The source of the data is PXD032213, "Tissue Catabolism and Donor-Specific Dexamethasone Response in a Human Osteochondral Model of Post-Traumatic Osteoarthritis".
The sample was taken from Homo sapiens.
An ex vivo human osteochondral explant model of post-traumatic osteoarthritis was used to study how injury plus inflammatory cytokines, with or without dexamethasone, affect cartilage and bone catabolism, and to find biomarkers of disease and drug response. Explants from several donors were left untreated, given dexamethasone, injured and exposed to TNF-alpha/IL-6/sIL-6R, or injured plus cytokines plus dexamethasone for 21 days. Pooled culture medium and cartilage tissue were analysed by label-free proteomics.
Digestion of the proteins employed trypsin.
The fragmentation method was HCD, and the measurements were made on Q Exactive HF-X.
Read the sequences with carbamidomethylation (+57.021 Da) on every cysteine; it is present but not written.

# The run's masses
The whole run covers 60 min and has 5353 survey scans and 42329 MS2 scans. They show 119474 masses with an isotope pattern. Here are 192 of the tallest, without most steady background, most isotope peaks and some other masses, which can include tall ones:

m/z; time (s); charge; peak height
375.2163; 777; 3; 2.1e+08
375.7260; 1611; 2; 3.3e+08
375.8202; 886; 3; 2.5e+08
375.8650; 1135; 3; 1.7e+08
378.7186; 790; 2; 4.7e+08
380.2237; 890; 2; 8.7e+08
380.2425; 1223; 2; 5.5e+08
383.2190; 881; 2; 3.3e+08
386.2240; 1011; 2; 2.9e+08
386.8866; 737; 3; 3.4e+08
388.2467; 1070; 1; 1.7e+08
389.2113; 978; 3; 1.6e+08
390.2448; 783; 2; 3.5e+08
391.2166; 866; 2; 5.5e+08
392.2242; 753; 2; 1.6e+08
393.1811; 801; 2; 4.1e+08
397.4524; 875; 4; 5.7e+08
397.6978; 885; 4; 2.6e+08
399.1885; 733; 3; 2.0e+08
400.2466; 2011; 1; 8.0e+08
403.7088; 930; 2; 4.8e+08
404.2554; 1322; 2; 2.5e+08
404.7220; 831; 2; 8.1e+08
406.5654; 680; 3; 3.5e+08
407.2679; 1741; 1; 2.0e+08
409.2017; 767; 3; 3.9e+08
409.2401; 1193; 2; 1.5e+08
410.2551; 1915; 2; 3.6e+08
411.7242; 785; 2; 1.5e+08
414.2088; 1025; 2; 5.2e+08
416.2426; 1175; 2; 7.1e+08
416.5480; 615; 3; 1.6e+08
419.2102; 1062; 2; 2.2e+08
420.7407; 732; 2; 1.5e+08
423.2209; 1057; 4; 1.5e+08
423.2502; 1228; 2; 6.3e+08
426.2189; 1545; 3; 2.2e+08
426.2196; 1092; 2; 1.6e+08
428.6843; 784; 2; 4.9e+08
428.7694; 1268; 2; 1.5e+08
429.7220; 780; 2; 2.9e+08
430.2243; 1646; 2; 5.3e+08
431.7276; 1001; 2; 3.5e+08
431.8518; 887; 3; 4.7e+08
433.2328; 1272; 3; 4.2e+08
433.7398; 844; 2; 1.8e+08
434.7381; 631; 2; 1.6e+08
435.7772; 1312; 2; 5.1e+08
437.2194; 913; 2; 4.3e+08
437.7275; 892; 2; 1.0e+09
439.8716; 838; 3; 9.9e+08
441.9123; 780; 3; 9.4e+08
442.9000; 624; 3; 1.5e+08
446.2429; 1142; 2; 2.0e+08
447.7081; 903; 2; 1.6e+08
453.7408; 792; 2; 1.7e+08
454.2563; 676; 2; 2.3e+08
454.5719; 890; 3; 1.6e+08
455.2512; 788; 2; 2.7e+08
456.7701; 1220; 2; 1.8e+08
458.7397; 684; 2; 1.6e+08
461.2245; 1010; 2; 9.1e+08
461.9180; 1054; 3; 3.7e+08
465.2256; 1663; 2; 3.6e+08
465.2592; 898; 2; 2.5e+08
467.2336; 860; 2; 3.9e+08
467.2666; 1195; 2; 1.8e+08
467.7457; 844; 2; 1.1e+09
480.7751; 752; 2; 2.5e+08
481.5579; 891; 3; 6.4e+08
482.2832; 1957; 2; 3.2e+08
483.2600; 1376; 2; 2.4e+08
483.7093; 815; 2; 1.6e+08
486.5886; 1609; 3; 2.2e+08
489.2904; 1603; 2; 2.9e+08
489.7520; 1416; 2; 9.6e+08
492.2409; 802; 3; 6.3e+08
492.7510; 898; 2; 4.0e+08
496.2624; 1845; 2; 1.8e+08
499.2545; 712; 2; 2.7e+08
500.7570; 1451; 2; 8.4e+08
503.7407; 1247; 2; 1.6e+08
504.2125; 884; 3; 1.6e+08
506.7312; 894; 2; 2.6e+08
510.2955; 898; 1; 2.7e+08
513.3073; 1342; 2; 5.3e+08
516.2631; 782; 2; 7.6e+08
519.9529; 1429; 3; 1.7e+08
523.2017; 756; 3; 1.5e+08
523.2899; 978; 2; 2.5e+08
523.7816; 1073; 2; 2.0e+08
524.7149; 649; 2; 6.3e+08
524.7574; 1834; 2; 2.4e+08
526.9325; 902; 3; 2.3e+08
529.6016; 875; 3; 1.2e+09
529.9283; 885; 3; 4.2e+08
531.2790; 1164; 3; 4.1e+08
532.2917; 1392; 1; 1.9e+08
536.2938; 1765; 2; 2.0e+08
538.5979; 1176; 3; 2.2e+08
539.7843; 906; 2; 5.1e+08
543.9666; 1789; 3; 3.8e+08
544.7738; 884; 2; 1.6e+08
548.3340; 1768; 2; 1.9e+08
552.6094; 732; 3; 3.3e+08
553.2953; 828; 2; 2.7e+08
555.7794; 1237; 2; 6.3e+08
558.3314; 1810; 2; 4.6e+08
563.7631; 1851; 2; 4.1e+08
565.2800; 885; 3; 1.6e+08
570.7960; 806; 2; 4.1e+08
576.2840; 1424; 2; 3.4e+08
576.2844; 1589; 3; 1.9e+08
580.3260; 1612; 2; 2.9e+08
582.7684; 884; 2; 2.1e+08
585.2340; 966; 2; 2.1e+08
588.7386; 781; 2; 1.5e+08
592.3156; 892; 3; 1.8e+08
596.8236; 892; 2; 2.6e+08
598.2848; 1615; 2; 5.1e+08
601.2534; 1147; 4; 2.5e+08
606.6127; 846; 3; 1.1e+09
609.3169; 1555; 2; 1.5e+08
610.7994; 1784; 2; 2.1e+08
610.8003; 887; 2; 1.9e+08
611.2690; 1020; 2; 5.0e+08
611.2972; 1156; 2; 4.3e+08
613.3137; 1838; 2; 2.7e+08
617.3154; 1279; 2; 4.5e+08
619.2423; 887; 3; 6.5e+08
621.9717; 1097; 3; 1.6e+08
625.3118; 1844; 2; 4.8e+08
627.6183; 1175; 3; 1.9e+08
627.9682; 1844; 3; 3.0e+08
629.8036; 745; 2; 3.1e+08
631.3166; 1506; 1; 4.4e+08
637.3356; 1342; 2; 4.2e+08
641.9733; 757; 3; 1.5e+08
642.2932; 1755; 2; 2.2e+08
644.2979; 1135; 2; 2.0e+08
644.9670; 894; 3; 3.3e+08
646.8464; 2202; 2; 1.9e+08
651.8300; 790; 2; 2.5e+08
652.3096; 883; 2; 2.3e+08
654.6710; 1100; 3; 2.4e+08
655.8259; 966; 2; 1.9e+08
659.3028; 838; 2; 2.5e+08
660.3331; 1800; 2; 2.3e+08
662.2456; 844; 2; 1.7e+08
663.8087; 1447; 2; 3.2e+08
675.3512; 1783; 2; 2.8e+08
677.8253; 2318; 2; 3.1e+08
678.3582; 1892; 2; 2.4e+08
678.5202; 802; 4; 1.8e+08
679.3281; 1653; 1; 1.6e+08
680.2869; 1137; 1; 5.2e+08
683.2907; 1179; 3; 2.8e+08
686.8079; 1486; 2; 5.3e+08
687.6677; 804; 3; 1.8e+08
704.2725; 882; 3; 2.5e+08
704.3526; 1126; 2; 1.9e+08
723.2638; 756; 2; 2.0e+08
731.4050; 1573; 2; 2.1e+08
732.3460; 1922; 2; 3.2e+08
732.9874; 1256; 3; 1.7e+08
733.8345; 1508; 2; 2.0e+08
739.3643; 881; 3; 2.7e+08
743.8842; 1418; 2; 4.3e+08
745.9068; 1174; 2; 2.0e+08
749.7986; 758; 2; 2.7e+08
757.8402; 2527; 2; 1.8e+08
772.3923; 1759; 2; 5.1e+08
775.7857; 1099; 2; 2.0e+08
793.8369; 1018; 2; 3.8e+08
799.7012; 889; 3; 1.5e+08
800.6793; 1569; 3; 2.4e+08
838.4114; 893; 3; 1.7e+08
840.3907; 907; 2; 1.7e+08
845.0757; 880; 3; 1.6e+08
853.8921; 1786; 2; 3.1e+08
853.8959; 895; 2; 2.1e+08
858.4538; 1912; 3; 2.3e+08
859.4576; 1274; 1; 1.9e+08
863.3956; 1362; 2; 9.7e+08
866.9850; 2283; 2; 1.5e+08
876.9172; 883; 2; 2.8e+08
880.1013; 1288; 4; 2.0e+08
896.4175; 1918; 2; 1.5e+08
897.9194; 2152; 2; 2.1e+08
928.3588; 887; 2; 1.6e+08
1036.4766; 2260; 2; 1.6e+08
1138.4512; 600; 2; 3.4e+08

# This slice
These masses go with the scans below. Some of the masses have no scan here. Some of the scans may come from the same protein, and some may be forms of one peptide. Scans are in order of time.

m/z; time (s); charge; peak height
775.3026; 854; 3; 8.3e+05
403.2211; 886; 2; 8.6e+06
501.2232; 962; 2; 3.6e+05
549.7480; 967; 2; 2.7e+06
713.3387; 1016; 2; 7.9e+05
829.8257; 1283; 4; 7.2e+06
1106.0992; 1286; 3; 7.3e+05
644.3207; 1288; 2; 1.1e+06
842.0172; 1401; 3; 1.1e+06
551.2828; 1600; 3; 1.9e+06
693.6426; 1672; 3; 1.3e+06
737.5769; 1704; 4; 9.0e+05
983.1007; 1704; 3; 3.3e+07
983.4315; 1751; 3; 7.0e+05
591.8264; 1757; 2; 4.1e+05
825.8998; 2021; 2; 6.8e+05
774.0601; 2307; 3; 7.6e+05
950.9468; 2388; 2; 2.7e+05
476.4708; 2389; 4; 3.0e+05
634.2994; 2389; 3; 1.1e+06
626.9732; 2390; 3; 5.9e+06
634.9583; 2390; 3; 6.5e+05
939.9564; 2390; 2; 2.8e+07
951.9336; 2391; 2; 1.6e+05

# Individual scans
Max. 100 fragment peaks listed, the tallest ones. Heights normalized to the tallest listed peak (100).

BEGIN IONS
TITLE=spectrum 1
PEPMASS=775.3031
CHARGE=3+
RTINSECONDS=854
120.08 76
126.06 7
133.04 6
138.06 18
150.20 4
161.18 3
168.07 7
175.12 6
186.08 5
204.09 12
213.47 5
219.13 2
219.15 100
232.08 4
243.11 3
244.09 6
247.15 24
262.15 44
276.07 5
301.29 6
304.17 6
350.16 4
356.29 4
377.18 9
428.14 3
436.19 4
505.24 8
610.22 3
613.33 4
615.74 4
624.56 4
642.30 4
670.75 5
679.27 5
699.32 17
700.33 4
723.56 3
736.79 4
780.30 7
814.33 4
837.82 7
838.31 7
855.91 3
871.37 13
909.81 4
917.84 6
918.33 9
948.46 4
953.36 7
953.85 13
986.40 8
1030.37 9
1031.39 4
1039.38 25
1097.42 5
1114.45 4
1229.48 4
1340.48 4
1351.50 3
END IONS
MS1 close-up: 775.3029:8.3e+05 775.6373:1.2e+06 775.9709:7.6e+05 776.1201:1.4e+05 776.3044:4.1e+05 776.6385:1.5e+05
Labelled peaks: 175.12 -> y1 +R; 262.15 -> y2 +S; 377.18 -> y3 +D; 505.24 -> y4 +Q; 642.30 -> y5 +H; 699.32 -> y6 +G; 350.16 -> y6^2+; 871.37 -> y8 +GD; 436.19 -> y8^2+; 986.40 -> y9 +D; 1114.45 -> y10 +Q; 1229.48 -> y11 +D; 679.27 -> y12^2+ +Q; 736.79 -> y13^2+ +D; 780.30 -> y14^2+ +S; 837.82 -> y15^2+ +D; 917.84 -> y16^2+ +C; 953.36 -> y17^2+ +A; 1039.38 -> y19^2+ +GD; 247.15 -> b2 +FV; 304.17 -> b3 +G; 1097.42 -> y10-NH3; 670.75 -> y12-NH3^2+; 1030.37 -> y19-H2O^2+; 219.15 -> a2; 232.08 -> AC internal; 244.09 -> DQ internal; 276.07 -> CD internal; 120.08 -> imm(F); 133.04 -> imm(C(cam)); 918.33 -> y16^2+ isotope; 953.85 -> y17^2+ isotope
Proposed peptides:
  FVGDACDSDQDQDGDGHQDSR, firm

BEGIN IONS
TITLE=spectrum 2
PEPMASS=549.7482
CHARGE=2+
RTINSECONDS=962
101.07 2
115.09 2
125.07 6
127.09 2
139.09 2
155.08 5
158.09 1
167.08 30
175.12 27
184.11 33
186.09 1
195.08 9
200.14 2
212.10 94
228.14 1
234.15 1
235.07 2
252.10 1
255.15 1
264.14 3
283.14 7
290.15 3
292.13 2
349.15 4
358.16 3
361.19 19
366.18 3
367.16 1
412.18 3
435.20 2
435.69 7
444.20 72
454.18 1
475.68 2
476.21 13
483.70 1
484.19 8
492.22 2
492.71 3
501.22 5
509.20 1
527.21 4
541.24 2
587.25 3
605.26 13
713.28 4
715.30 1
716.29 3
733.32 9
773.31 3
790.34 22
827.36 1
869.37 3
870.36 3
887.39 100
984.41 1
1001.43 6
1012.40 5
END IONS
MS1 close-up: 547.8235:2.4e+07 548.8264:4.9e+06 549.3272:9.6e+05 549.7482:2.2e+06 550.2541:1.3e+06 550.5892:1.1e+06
Labelled peaks: 175.12 -> y1 +R; 290.15 -> y2 +D; 361.19 -> y3 +A; 476.21 -> y4 +D; 605.26 -> y5 +E; 733.32 -> y6 +Q; 367.16 -> y6^2+; 790.34 -> y7 +G; 887.39 -> y8 +P; 444.20 -> y8^2+; 1001.43 -> y9 +N; 501.22 -> y9^2+; 212.10 -> b2 +PN; 366.18 -> b4 +PG; 158.09 -> y1-NH3; 587.25 -> y5-H2O; 715.30 -> y6-H2O; 716.29 -> y6-NH3; 358.16 -> y6-H2O^2+; 773.31 -> y7-NH3; 870.36 -> y8-NH3; 435.20 -> y8-H2O^2+; 435.69 -> y8-NH3^2+; 984.41 -> y9-NH3; 492.22 -> y9-H2O^2+; 492.71 -> y9-NH3^2+; 195.08 -> b2-NH3; 292.13 -> b3-NH3; 349.15 -> b4-NH3; 184.11 -> a2; 541.24 -> parent-NH3^2+; 127.09 -> PG-CO internal; 155.08 -> PG internal; 186.09 -> GQ internal; 283.14 -> PGQ internal; 412.18 -> PGQE internal; 527.21 -> PGQED internal; 101.07 -> imm(Q)
Proposed peptides:
  PNPGQEDADR, firm

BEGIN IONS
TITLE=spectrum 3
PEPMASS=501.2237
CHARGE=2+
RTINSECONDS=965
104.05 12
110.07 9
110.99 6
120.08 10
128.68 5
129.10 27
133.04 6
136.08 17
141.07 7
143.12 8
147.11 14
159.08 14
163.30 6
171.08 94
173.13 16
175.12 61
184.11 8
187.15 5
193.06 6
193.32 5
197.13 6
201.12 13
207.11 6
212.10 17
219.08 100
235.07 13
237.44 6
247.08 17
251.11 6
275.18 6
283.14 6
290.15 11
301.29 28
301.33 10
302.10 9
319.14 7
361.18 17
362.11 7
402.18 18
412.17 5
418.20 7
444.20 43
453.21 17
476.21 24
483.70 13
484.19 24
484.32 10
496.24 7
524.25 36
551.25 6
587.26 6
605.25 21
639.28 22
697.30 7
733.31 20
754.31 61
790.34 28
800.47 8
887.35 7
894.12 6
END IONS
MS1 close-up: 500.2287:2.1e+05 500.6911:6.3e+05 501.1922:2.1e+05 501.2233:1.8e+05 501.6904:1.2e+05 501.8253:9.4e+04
Relative to scan 2, this peptide measures about 97.05 Da lighter. Shared peaks include that scan's y1, y2, y3, y4, y5, y6, y7 and y8^2+.
Labelled peaks: 175.12 -> y1 +R; 290.15 -> y2 +D; 361.18 -> y3 +A; 476.21 -> y4 +D; 605.25 -> y5 +E; 733.31 -> y6 +Q; 790.34 -> y7 +G; 444.20 -> y8^2+ +P; 212.10 -> b2 +NP; 251.11 -> b3-H2O; 184.11 -> a2; 283.14 -> PGQ internal; 302.10 -> DAD internal
Proposed peptides:
  NPGQEDADR, firm

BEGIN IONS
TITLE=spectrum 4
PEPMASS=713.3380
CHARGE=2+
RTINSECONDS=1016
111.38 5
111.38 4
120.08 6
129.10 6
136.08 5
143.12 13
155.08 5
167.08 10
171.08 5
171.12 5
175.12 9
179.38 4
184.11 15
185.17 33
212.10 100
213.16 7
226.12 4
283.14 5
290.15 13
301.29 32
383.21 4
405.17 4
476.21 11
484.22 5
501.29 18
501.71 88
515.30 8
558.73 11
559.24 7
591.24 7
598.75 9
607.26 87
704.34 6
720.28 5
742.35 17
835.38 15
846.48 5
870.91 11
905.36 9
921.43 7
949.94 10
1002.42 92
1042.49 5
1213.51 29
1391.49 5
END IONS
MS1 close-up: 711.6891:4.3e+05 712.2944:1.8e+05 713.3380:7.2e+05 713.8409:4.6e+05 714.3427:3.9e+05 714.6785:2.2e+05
Labelled peaks: 290.15 -> y2 +RD; 405.17 -> y3 +D; 476.21 -> y4 +A; 591.24 -> y5 +D; 720.28 -> y6 +E; 905.36 -> y8 +GQ; 1002.42 -> y9 +P; 501.71 -> y9^2+; 558.73 -> y10^2+ +N; 1213.51 -> y11 +P; 607.26 -> y11^2+; 213.16 -> b2 +LV; 598.75 -> y11-NH3^2+; 185.17 -> a2; 704.34 -> parent-H2O^2+; 155.08 -> PG internal; 184.11 -> PN-CO internal; 212.10 -> PN internal; 283.14 -> PGQ internal
Proposed peptides:
  LVPNPGQEDADRD, firm

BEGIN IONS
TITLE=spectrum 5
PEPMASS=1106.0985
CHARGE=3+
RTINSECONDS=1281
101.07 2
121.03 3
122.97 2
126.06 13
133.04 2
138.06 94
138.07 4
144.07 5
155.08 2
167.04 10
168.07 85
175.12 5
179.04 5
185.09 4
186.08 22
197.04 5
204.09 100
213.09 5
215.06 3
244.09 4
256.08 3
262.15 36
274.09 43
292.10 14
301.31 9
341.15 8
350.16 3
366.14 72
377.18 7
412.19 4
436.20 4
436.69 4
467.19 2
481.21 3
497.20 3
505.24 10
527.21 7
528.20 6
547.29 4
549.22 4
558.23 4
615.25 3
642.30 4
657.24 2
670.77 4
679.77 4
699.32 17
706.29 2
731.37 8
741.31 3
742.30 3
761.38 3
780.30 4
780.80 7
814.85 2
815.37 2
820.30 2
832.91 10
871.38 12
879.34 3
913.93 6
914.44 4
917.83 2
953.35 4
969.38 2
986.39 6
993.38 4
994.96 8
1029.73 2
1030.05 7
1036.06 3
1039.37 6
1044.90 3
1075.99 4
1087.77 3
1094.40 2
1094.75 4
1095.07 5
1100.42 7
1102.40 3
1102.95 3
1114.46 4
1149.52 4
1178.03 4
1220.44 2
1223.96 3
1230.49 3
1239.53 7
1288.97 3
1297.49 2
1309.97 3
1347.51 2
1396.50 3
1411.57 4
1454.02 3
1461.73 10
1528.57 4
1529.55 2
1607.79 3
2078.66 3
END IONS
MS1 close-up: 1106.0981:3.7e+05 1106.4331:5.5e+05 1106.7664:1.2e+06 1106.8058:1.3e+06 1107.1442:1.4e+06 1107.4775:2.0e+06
Relative to scan 1, this peptide measures about 992.39 Da heavier. Shared peaks include scan 1's y6^2+, y8, y9, y10, y14^2+, y16^2+, y17^2+ and y19^2+. Moved by the same mass: scan 1's b2 to 1239.53 (b11 here).
Labelled peaks: 175.12 -> y1 +R; 262.15 -> y2 +S; 377.18 -> y3 +D; 505.24 -> y4 +Q; 642.30 -> y5 +H; 699.32 -> y6 +G; 350.16 -> y6^2+; 871.38 -> y8 +GD; 986.39 -> y9 +D; 1114.46 -> y10 +Q; 615.25 -> y11^2+ +D; 780.30 -> y14^2+ +SDQ; 917.83 -> y16^2+ +CD; 953.35 -> y17^2+ +A; 1039.37 -> y19^2+ +GD; 213.09 -> b2 +PD; 341.15 -> b3 +Q; 412.19 -> b4 +A; 527.21 -> b5 +D; 741.31 -> b7 +VD; 993.38 -> b9 +HD; 497.20 -> b9^2+; 1239.53 -> b11 +FV; 1411.57 -> b13 +GD; 706.29 -> b13^2+; 879.34 -> b16^2+ +ACD; 969.38 -> y9-NH3; 549.22 -> y10-NH3^2+; 670.77 -> y12-NH3^2+; 185.09 -> a2; 1100.42 -> parent-NH3^3+; 244.09 -> GDA internal; 467.19 -> DVDH internal; 101.07 -> imm(Q); 133.04 -> imm(C(cam))
Proposed peptides:
  PDQADVDHDFVGDACDSDQDQDGDGHQDSR, firm

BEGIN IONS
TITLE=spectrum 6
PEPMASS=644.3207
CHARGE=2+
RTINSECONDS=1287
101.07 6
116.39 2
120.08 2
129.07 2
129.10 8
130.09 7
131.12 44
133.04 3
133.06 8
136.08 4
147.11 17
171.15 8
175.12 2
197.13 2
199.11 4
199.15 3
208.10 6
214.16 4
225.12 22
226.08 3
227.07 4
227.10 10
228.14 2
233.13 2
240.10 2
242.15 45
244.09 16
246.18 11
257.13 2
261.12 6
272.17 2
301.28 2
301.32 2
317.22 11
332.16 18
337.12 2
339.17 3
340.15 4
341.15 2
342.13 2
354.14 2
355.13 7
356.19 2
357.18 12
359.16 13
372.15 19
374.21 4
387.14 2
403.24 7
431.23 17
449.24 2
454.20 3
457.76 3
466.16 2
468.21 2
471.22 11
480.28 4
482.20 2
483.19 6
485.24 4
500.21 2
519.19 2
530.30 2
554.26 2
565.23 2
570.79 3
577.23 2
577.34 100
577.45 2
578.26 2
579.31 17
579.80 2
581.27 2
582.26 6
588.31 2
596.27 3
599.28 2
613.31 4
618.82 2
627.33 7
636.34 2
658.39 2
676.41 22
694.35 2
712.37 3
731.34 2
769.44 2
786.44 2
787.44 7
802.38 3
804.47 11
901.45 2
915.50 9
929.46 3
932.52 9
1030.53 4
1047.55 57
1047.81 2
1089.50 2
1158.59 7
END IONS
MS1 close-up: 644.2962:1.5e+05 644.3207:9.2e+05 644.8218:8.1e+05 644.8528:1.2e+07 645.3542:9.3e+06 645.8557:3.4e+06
Labelled peaks: 133.06 -> y1 +N; 359.16 -> y3 +PE; 519.19 -> y4 +C; 1089.50 -> y9; 199.15 -> b2 +VV; 244.09 -> y2-H2O; 341.15 -> y3-H2O; 342.13 -> y3-NH3; 171.15 -> a2; 133.04 -> imm(C(cam))
Proposed peptides:
  VVDKIDVCPEN, speculative

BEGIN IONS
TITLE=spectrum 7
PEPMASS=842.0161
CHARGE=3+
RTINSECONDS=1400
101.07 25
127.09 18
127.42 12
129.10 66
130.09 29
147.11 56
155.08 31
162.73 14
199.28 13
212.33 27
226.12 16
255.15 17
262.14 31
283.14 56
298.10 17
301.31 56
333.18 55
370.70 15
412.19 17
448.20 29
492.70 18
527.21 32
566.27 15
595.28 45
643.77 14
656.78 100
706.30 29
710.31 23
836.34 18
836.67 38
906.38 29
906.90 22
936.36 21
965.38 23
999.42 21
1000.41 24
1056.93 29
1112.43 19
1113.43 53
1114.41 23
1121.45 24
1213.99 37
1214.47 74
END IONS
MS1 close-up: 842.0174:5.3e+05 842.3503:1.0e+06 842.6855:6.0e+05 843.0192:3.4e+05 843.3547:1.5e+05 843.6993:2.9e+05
Labelled peaks: 147.11 -> y1 +K; 262.14 -> y2 +D; 333.18 -> y3 +A; 448.20 -> y4 +D; 595.28 -> y5 +F; 710.31 -> y6 +D; 1113.43 -> y9 +CQD; 906.38 -> y16^2+; 999.42 -> y18^2+ +AD; 1056.93 -> y19^2+ +D; 1121.45 -> y20^2+ +E; 1213.99 -> y22^2+ +GQ; 155.08 -> b2 +PG; 283.14 -> b3 +Q; 412.19 -> b4 +E; 527.21 -> b5 +D; 492.70 -> b9^2+; 656.78 -> b13^2+; 706.30 -> b14^2+ +V; 965.38 -> b18^2+; 129.10 -> y1-H2O; 130.09 -> y1-NH3; 936.36 -> y8-NH3; 1112.43 -> y20-H2O^2+; 127.09 -> a2; 255.15 -> a3; 836.34 -> parent-NH3^3+; 101.07 -> imm(Q)
Proposed peptides:
  PGQEDADRDGVGDVCQDDFDADK, firm

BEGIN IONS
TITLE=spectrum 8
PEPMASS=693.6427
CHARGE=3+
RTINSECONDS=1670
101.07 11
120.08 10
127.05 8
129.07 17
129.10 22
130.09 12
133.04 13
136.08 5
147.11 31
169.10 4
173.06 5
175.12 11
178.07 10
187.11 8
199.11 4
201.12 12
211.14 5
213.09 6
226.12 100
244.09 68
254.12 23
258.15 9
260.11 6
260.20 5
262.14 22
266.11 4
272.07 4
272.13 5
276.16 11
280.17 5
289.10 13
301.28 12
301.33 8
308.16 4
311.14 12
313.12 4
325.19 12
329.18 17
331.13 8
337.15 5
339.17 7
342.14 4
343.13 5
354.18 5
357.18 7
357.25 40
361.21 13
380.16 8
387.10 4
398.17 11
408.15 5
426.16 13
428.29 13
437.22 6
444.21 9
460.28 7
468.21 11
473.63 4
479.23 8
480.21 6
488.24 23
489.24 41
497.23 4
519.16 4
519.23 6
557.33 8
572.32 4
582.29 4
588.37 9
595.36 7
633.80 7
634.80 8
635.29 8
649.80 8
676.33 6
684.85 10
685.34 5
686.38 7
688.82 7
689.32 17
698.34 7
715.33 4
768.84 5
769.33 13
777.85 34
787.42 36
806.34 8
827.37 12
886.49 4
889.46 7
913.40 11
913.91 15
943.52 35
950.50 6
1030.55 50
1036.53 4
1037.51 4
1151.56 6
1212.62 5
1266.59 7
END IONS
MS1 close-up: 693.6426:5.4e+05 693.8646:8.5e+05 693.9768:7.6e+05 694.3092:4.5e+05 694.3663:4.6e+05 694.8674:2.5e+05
Labelled peaks: 147.11 -> y1 +K; 262.14 -> y2 +D; 361.21 -> y3 +V; 460.28 -> y4 +V; 588.37 -> y5 +K; 889.46 -> y8 +DAD; 1036.53 -> y9 +F; 1151.56 -> y10 +D; 1266.59 -> y11 +D; 633.80 -> y11^2+; 777.85 -> y13^2+ +CQ; 827.37 -> y14^2+ +V; 913.40 -> y16^2+ +GD; 254.12 -> b3 +D(-h2o)GV; 311.14 -> b4 +G; 426.16 -> b5 +D; 129.10 -> y1-H2O; 130.09 -> y1-NH3; 686.38 -> y6-NH3; 688.82 -> y12-H2O^2+; 689.32 -> y12-NH3^2+; 768.84 -> y13-H2O^2+; 769.33 -> y13-NH3^2+; 408.15 -> b5-H2O; 127.05 -> a2; 226.12 -> a3; 398.17 -> a5; 272.13 -> VGD internal; 519.16 -> CQDD internal; 101.07 -> imm(Q); 120.08 -> imm(F); 133.04 -> imm(C(cam)); 913.91 -> y16^2+ isotope
Proposed peptides:
  D(-h2o)GVGDVCQDDFDADKVVDK, tentative
  DGVGD(-h2o)VCQDDFDADKVVDK, speculative
These differ only in where the modification sits.

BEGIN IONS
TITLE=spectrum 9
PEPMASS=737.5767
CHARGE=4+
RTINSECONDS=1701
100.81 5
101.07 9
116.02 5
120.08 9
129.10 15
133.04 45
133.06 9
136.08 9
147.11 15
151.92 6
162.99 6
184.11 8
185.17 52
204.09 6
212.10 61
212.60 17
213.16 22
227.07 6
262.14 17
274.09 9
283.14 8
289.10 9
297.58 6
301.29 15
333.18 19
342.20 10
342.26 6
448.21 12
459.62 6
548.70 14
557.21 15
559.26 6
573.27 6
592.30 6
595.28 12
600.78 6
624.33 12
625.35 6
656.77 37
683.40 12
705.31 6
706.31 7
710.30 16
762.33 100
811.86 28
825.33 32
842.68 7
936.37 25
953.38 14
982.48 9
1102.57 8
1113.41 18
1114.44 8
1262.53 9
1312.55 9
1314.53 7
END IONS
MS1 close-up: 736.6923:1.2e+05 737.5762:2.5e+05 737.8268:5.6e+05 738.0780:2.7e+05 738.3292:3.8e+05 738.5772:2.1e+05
Against scan 7, the neutral mass is about 423.25 Da heavier. The peaks in common include scan 7's y1, y2, y3, y4, y5, y6 and y9.
Labelled peaks: 147.11 -> y1 +K; 262.14 -> y2 +D; 333.18 -> y3 +A; 448.21 -> y4 +D; 595.28 -> y5 +F; 710.30 -> y6 +D; 825.33 -> y7 +D; 953.38 -> y8 +Q; 1113.41 -> y9 +C; 557.21 -> y9^2+; 1262.53 -> y23^2+; 213.16 -> b2 +LV; 129.10 -> y1-H2O; 936.37 -> y8-NH3; 548.70 -> y9-NH3^2+; 185.17 -> a2; 283.14 -> PGQ internal; 101.07 -> imm(Q); 120.08 -> imm(F); 133.04 -> imm(C(cam))
Proposed peptides:
  LVPNPGQEDADRDGVGDVCQDDFDADK, good

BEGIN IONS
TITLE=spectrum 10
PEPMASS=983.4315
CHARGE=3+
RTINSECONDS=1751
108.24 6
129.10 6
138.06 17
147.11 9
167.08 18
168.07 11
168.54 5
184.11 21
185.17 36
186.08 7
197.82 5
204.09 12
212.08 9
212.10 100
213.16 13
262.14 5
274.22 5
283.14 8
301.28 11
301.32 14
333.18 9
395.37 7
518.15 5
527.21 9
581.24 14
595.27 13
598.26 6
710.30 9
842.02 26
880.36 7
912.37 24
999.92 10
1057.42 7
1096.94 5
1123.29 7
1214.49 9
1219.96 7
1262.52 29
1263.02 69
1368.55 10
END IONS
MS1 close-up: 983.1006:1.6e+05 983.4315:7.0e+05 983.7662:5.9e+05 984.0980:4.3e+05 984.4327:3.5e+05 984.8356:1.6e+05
Compared with scan 9, this peptide measures about 0.99 Da heavier. The peaks in common include that scan's b2, y1, y2, y3, y5 and y6. Moved by the same mass, divided by the ion's charge: scan 9's y23^2+ to 1263.02.
Labelled peaks: 147.11 -> y1 +K; 262.14 -> y2 +D; 333.18 -> y3 +A; 595.27 -> y5 +FD; 710.30 -> y6 +D; 999.92 -> y18^2+; 1057.42 -> y19^2+ +D; 1214.49 -> y22^2+ +GQE; 1263.02 -> y23^2+ +P; 1368.55 -> y25^2+ +PN; 213.16 -> b2 +LV; 129.10 -> y1-H2O; 185.17 -> a2; 283.14 -> PGQ internal; 527.21 -> PGQED internal
Proposed peptides:
  LVPNPGQEDADRDGVGDVCQ(deam)DDFDADK, fair

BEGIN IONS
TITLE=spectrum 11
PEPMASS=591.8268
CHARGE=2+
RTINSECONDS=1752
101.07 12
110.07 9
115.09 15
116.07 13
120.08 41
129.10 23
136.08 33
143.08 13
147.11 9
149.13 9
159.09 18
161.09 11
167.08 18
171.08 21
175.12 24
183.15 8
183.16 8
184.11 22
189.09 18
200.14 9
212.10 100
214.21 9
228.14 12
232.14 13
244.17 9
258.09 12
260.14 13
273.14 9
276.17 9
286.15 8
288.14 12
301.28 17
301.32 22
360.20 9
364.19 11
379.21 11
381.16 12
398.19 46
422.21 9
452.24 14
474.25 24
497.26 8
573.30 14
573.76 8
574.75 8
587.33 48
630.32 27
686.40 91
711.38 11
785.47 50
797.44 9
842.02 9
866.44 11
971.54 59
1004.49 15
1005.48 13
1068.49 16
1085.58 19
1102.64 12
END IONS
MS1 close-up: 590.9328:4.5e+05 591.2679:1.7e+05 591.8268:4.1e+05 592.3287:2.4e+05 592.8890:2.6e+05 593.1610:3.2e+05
Labelled peaks: 175.12 -> y1 +R; 232.14 -> y2 +G; 360.20 -> y3 +Q; 474.25 -> y4 +N; 587.33 -> y5 +L; 686.40 -> y6 +V; 785.47 -> y7 +V; 971.54 -> y8 +W; 1085.58 -> y9 +N; 212.10 -> b2 +PN; 398.19 -> b3 +W; 497.26 -> b4 +V; 381.16 -> b3-NH3; 184.11 -> a2; 200.14 -> LN-CO internal; 228.14 -> LN internal; 101.07 -> imm(Q); 159.09 -> imm(W)
Proposed peptides:
  PNWVVLNQGR, firm

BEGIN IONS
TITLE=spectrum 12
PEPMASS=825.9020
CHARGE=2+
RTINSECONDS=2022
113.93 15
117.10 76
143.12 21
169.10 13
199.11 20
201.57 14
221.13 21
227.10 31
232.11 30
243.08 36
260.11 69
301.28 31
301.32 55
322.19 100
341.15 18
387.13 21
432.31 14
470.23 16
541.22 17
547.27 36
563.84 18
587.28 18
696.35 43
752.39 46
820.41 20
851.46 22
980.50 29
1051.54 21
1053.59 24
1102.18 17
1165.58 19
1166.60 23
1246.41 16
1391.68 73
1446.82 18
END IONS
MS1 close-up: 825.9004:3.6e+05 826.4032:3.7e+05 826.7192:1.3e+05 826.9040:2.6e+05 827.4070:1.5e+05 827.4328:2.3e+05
Labelled peaks: 322.19 -> y2 +FR; 752.39 -> y6; 851.46 -> y7 +V; 980.50 -> y8 +E; 1051.54 -> y9 +A; 1165.58 -> y10 +N; 1391.68 -> y12 +PE; 696.35 -> y12^2+; 260.11 -> b2 +VC; 232.11 -> a2; 199.11 -> PE-CO internal; 227.10 -> PE internal; 387.13 -> CPE internal; 541.22 -> PENAE internal
Proposed peptides:
  VCPENAEVTLTDFR, firm

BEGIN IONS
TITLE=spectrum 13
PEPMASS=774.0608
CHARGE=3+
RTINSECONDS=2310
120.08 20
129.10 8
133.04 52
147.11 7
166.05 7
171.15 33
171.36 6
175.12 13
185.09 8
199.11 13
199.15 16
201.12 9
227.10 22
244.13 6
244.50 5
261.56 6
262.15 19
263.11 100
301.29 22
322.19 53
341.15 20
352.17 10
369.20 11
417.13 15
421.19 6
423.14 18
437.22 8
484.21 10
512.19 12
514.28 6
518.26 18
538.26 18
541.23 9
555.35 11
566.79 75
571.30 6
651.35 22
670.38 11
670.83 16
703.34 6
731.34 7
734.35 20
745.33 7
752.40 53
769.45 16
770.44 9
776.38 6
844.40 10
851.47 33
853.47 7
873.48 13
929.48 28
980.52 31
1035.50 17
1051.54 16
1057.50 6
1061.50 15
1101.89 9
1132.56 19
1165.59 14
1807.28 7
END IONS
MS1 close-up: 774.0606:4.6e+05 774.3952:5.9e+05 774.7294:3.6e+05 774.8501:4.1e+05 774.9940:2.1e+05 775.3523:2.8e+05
Compared with scan 12, the neutral mass is about 669.37 Da heavier. Recurring here: that scan's y2, y6, y7, y8, y9 and y10. Shifted by that mass: scan 12's b2 to 929.48 (b8 here).
Labelled peaks: 175.12 -> y1 +R; 322.19 -> y2 +F; 437.22 -> y3 +D; 538.26 -> y4 +T; 651.35 -> y5 +L; 752.40 -> y6 +T; 851.47 -> y7 +V; 980.52 -> y8 +E; 1051.54 -> y9 +A; 1165.59 -> y10 +N; 1061.50 -> y18^2+; 199.15 -> b2 +VV; 555.35 -> b5 +DKI; 670.38 -> b6 +D; 769.45 -> b7 +V; 929.48 -> b8 +C; 670.83 -> b12^2+; 776.38 -> b14-NH3^2+; 171.15 -> a2; 199.11 -> PE-CO internal; 201.12 -> VT internal; 227.10 -> PE internal; 244.13 -> DK internal; 341.15 -> PEN internal; 541.23 -> PENAE internal; 120.08 -> imm(F); 133.04 -> imm(C(cam))
Proposed peptides:
  VVDKIDVCPENAEVTLTDFR, firm

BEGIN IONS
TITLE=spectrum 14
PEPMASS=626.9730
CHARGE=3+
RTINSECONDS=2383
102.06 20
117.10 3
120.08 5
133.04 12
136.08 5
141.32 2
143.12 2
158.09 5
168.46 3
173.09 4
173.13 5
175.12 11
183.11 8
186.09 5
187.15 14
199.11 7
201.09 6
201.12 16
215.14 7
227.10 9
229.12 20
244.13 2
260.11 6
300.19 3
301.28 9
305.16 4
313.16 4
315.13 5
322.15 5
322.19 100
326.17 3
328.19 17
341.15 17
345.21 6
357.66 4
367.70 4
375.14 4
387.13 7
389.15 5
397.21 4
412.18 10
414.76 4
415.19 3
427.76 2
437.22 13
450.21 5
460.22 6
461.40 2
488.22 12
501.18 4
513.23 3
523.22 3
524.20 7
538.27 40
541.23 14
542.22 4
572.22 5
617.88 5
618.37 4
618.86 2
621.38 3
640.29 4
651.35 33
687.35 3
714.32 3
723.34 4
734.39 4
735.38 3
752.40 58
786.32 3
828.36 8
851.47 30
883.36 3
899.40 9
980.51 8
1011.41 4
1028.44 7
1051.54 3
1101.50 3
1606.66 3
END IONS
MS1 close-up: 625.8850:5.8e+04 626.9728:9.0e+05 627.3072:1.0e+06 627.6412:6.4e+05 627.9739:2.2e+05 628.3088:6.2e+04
Compared with scan 12, the neutral mass is about 228.11 Da heavier. The peaks in common include scan 12's y2, y6, y7, y8 and y9. Moved by the same mass: scan 12's b2 to 488.22 (b4 here).
Labelled peaks: 175.12 -> y1 +R; 322.19 -> y2 +F; 437.22 -> y3 +D; 538.27 -> y4 +T; 651.35 -> y5 +L; 326.17 -> y5^2+; 752.40 -> y6 +T; 851.47 -> y7 +V; 980.51 -> y8 +E; 1051.54 -> y9 +A; 229.12 -> b2 +ID; 328.19 -> b3 +V; 488.22 -> b4 +C; 714.32 -> b6 +PE; 828.36 -> b7 +N; 899.40 -> b8 +A; 1028.44 -> b9 +E; 158.09 -> y1-NH3; 305.16 -> y2-NH3; 734.39 -> y6-H2O; 367.70 -> y6-H2O^2+; 687.35 -> y12-H2O^2+; 1011.41 -> b9-NH3; 201.12 -> a2; 300.19 -> a3; 460.22 -> a4; 173.09 -> AE-CO internal; 186.09 -> NA internal; 187.15 -> TL-CO internal; 199.11 -> PE-CO internal; 201.09 -> AE internal; 215.14 -> TL internal; 227.10 -> PE internal; 260.11 -> VC internal; 315.13 -> ENA internal; 341.15 -> PEN internal; 375.14 -> DVC internal; 387.13 -> CPE internal; 412.18 -> PENA internal; 501.18 -> CPEN internal; 541.23 -> PENAE internal; 102.06 -> imm(E); 120.08 -> imm(F); 133.04 -> imm(C(cam))
Proposed peptides:
  IDVCPENAEVTLTDFR, firm

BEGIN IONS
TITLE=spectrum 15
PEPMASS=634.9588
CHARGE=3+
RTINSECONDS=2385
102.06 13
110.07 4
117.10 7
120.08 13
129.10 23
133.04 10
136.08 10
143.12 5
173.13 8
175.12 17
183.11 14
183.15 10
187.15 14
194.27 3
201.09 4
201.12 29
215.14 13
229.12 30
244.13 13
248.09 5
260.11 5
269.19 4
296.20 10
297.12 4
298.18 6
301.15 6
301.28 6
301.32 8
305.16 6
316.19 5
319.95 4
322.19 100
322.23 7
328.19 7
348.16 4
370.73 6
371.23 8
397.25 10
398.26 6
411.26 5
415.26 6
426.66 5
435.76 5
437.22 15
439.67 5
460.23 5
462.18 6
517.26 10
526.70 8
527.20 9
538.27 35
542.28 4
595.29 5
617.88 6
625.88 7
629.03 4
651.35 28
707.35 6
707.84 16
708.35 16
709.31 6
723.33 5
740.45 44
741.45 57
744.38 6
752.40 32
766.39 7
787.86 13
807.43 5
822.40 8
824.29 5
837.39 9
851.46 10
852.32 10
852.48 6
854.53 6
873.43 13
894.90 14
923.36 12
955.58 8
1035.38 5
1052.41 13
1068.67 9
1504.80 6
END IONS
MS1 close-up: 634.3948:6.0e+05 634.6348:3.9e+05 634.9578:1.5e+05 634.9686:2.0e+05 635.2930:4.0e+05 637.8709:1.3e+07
Compared with scan 14, the neutral mass is about 23.96 Da heavier. The peaks in common include scan 14's b3, y1, y2, y3, y4, y5, y6 and y7. Moved by the same mass: scan 14's b7 to 852.32, b8 to 923.36, b9 to 1052.41.
Labelled peaks: 175.12 -> y1 +R; 322.19 -> y2 +F; 437.22 -> y3 +D; 538.27 -> y4 +T; 651.35 -> y5 +L; 752.40 -> y6 +T; 851.46 -> y7 +V; 229.12 -> b2 +ID; 328.19 -> b3 +V; 852.32 -> b7; 923.36 -> b8 +A; 1052.41 -> b9 +E; 305.16 -> y2-NH3; 1035.38 -> b9-NH3; 201.12 -> a2; 298.18 -> TLT-H2O internal; 316.19 -> TLT internal; 415.26 -> VTLT internal; 102.06 -> imm(E); 120.08 -> imm(F); 133.04 -> imm(C(cam))
Proposed peptides:
  IDVCPENAEVTLTDFR and an aluminium ion in place of three protons (+23.958 Da), position not fixed by the fragments, good

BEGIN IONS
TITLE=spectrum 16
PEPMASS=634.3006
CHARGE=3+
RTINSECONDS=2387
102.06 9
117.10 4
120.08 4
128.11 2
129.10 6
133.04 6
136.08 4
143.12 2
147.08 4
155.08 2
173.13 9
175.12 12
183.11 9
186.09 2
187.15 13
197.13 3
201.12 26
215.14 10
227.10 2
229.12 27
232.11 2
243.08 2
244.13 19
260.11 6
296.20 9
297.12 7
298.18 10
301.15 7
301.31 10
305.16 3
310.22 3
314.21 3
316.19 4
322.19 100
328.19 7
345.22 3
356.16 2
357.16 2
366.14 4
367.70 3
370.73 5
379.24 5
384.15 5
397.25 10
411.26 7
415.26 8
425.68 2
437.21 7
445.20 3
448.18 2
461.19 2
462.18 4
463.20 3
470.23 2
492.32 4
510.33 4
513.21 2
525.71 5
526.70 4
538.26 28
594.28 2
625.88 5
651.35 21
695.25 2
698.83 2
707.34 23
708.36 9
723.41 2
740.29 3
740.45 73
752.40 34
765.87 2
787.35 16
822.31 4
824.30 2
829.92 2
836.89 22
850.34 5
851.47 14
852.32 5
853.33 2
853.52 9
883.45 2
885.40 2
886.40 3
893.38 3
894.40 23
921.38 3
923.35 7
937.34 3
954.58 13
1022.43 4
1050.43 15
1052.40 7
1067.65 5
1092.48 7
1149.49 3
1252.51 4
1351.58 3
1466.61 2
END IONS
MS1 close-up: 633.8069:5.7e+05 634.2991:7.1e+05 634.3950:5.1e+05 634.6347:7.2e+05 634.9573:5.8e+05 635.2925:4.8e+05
Compared with scan 14, this peptide measures about 21.98 Da heavier. Recurring here: that scan's b3, y1, y2, y3, y4, y5, y6 and y7. Shifted by that mass: scan 14's b7 to 850.34, b8 to 921.38, b9 to 1050.43.
Labelled peaks: 175.12 -> y1 +R; 322.19 -> y2 +F; 437.21 -> y3 +D; 538.26 -> y4 +T; 651.35 -> y5 +L; 752.40 -> y6 +T; 851.47 -> y7 +V; 707.34 -> y12^2+; 787.35 -> y13^2+ +C; 836.89 -> y14^2+ +V; 894.40 -> y15^2+ +D; 229.12 -> b2 +ID; 328.19 -> b3 +V; 850.34 -> b7; 921.38 -> b8 +A; 1050.43 -> b9 +E; 1149.49 -> b10 +V; 305.16 -> y2-NH3; 367.70 -> y6-H2O^2+; 698.83 -> y12-NH3^2+; 885.40 -> y15-H2O^2+; 201.12 -> a2; 893.38 -> a8; 1022.43 -> a9; 186.09 -> NA internal; 187.15 -> TL-CO internal; 197.13 -> TL-H2O internal; 215.14 -> TL internal; 232.11 -> VC-CO internal; 260.11 -> VC internal; 296.20 -> VTL-H2O internal; 298.18 -> TLT-H2O internal; 314.21 -> VTL internal; 316.19 -> TLT internal; 357.16 -> VCP internal; 415.26 -> VTLT internal; 102.06 -> imm(E); 120.08 -> imm(F); 133.04 -> imm(C(cam))
Proposed peptides:
  IDVCPENAEVTLTDFR, carrying a sodium ion in place of a proton (+21.982 Da) at an undetermined site, good

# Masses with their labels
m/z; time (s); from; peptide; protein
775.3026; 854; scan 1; FVGDACDSDQDQDGDGHQDSR; COMP
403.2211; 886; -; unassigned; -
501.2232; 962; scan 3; NPGQEDADR; COMP
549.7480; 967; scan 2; PNPGQEDADR; COMP
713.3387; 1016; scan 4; LVPNPGQEDADRD; COMP
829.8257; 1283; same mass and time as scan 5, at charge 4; PDQADVDHDFVGDACDSDQDQDGDGHQDSR; COMP
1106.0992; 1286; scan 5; PDQADVDHDFVGDACDSDQDQDGDGHQDSR; COMP
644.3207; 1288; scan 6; VVDKIDVCPEN (only a guess); COMP, if the peptide is right
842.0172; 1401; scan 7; PGQEDADRDGVGDVCQDDFDADK; COMP
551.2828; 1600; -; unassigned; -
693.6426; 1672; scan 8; D(-h2o)GVGDVCQDDFDADKVVDK (uncertain); COMP, if the peptide is right
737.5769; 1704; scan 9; LVPNPGQEDADRDGVGDVCQDDFDADK; COMP
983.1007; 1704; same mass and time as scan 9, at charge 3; LVPNPGQEDADRDGVGDVCQDDFDADK; COMP
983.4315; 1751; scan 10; LVPNPGQEDADRDGVGDVCQ(deam)DDFDADK (uncertain); COMP, if the peptide is right
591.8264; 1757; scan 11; PNWVVLNQGR; COMP
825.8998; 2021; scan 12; VCPENAEVTLTDFR; COMP (or a close relative)
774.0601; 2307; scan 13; VVDKIDVCPENAEVTLTDFR; COMP
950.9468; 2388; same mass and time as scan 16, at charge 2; IDVCPENAEVTLTDFR and a sodium ion in place of a proton (+21.982 Da), position not fixed by the fragments; COMP (or a close relative)
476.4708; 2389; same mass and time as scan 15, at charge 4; IDVCPENAEVTLTDFR + an aluminium ion in place of three protons (+23.958 Da) (site open); COMP (or a close relative)
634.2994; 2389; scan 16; IDVCPENAEVTLTDFR, carrying a sodium ion in place of a proton (+21.982 Da) at an undetermined site; COMP (or a close relative)
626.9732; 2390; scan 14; IDVCPENAEVTLTDFR; COMP (or a close relative)
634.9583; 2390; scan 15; IDVCPENAEVTLTDFR + an aluminium ion in place of three protons (+23.958 Da) (site open); COMP (or a close relative)
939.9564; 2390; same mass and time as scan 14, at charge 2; IDVCPENAEVTLTDFR; COMP (or a close relative)
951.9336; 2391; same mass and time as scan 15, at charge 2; IDVCPENAEVTLTDFR and an aluminium ion in place of three protons (+23.958 Da), position not fixed by the fragments; COMP (or a close relative)

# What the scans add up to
- Scans 1, 2, 3, 4, 5, 7, 9, 11, 12, 13, 14, 15 and 16: 11 peptides of Cartilage oligomeric matrix protein (COMP, P49747). These scans cover residues 416-445, 486-532 and 549-558 of its 757 residues. 2 of the peptides could also come from a close relative. Scans 6, 8 and 10 may belong here too.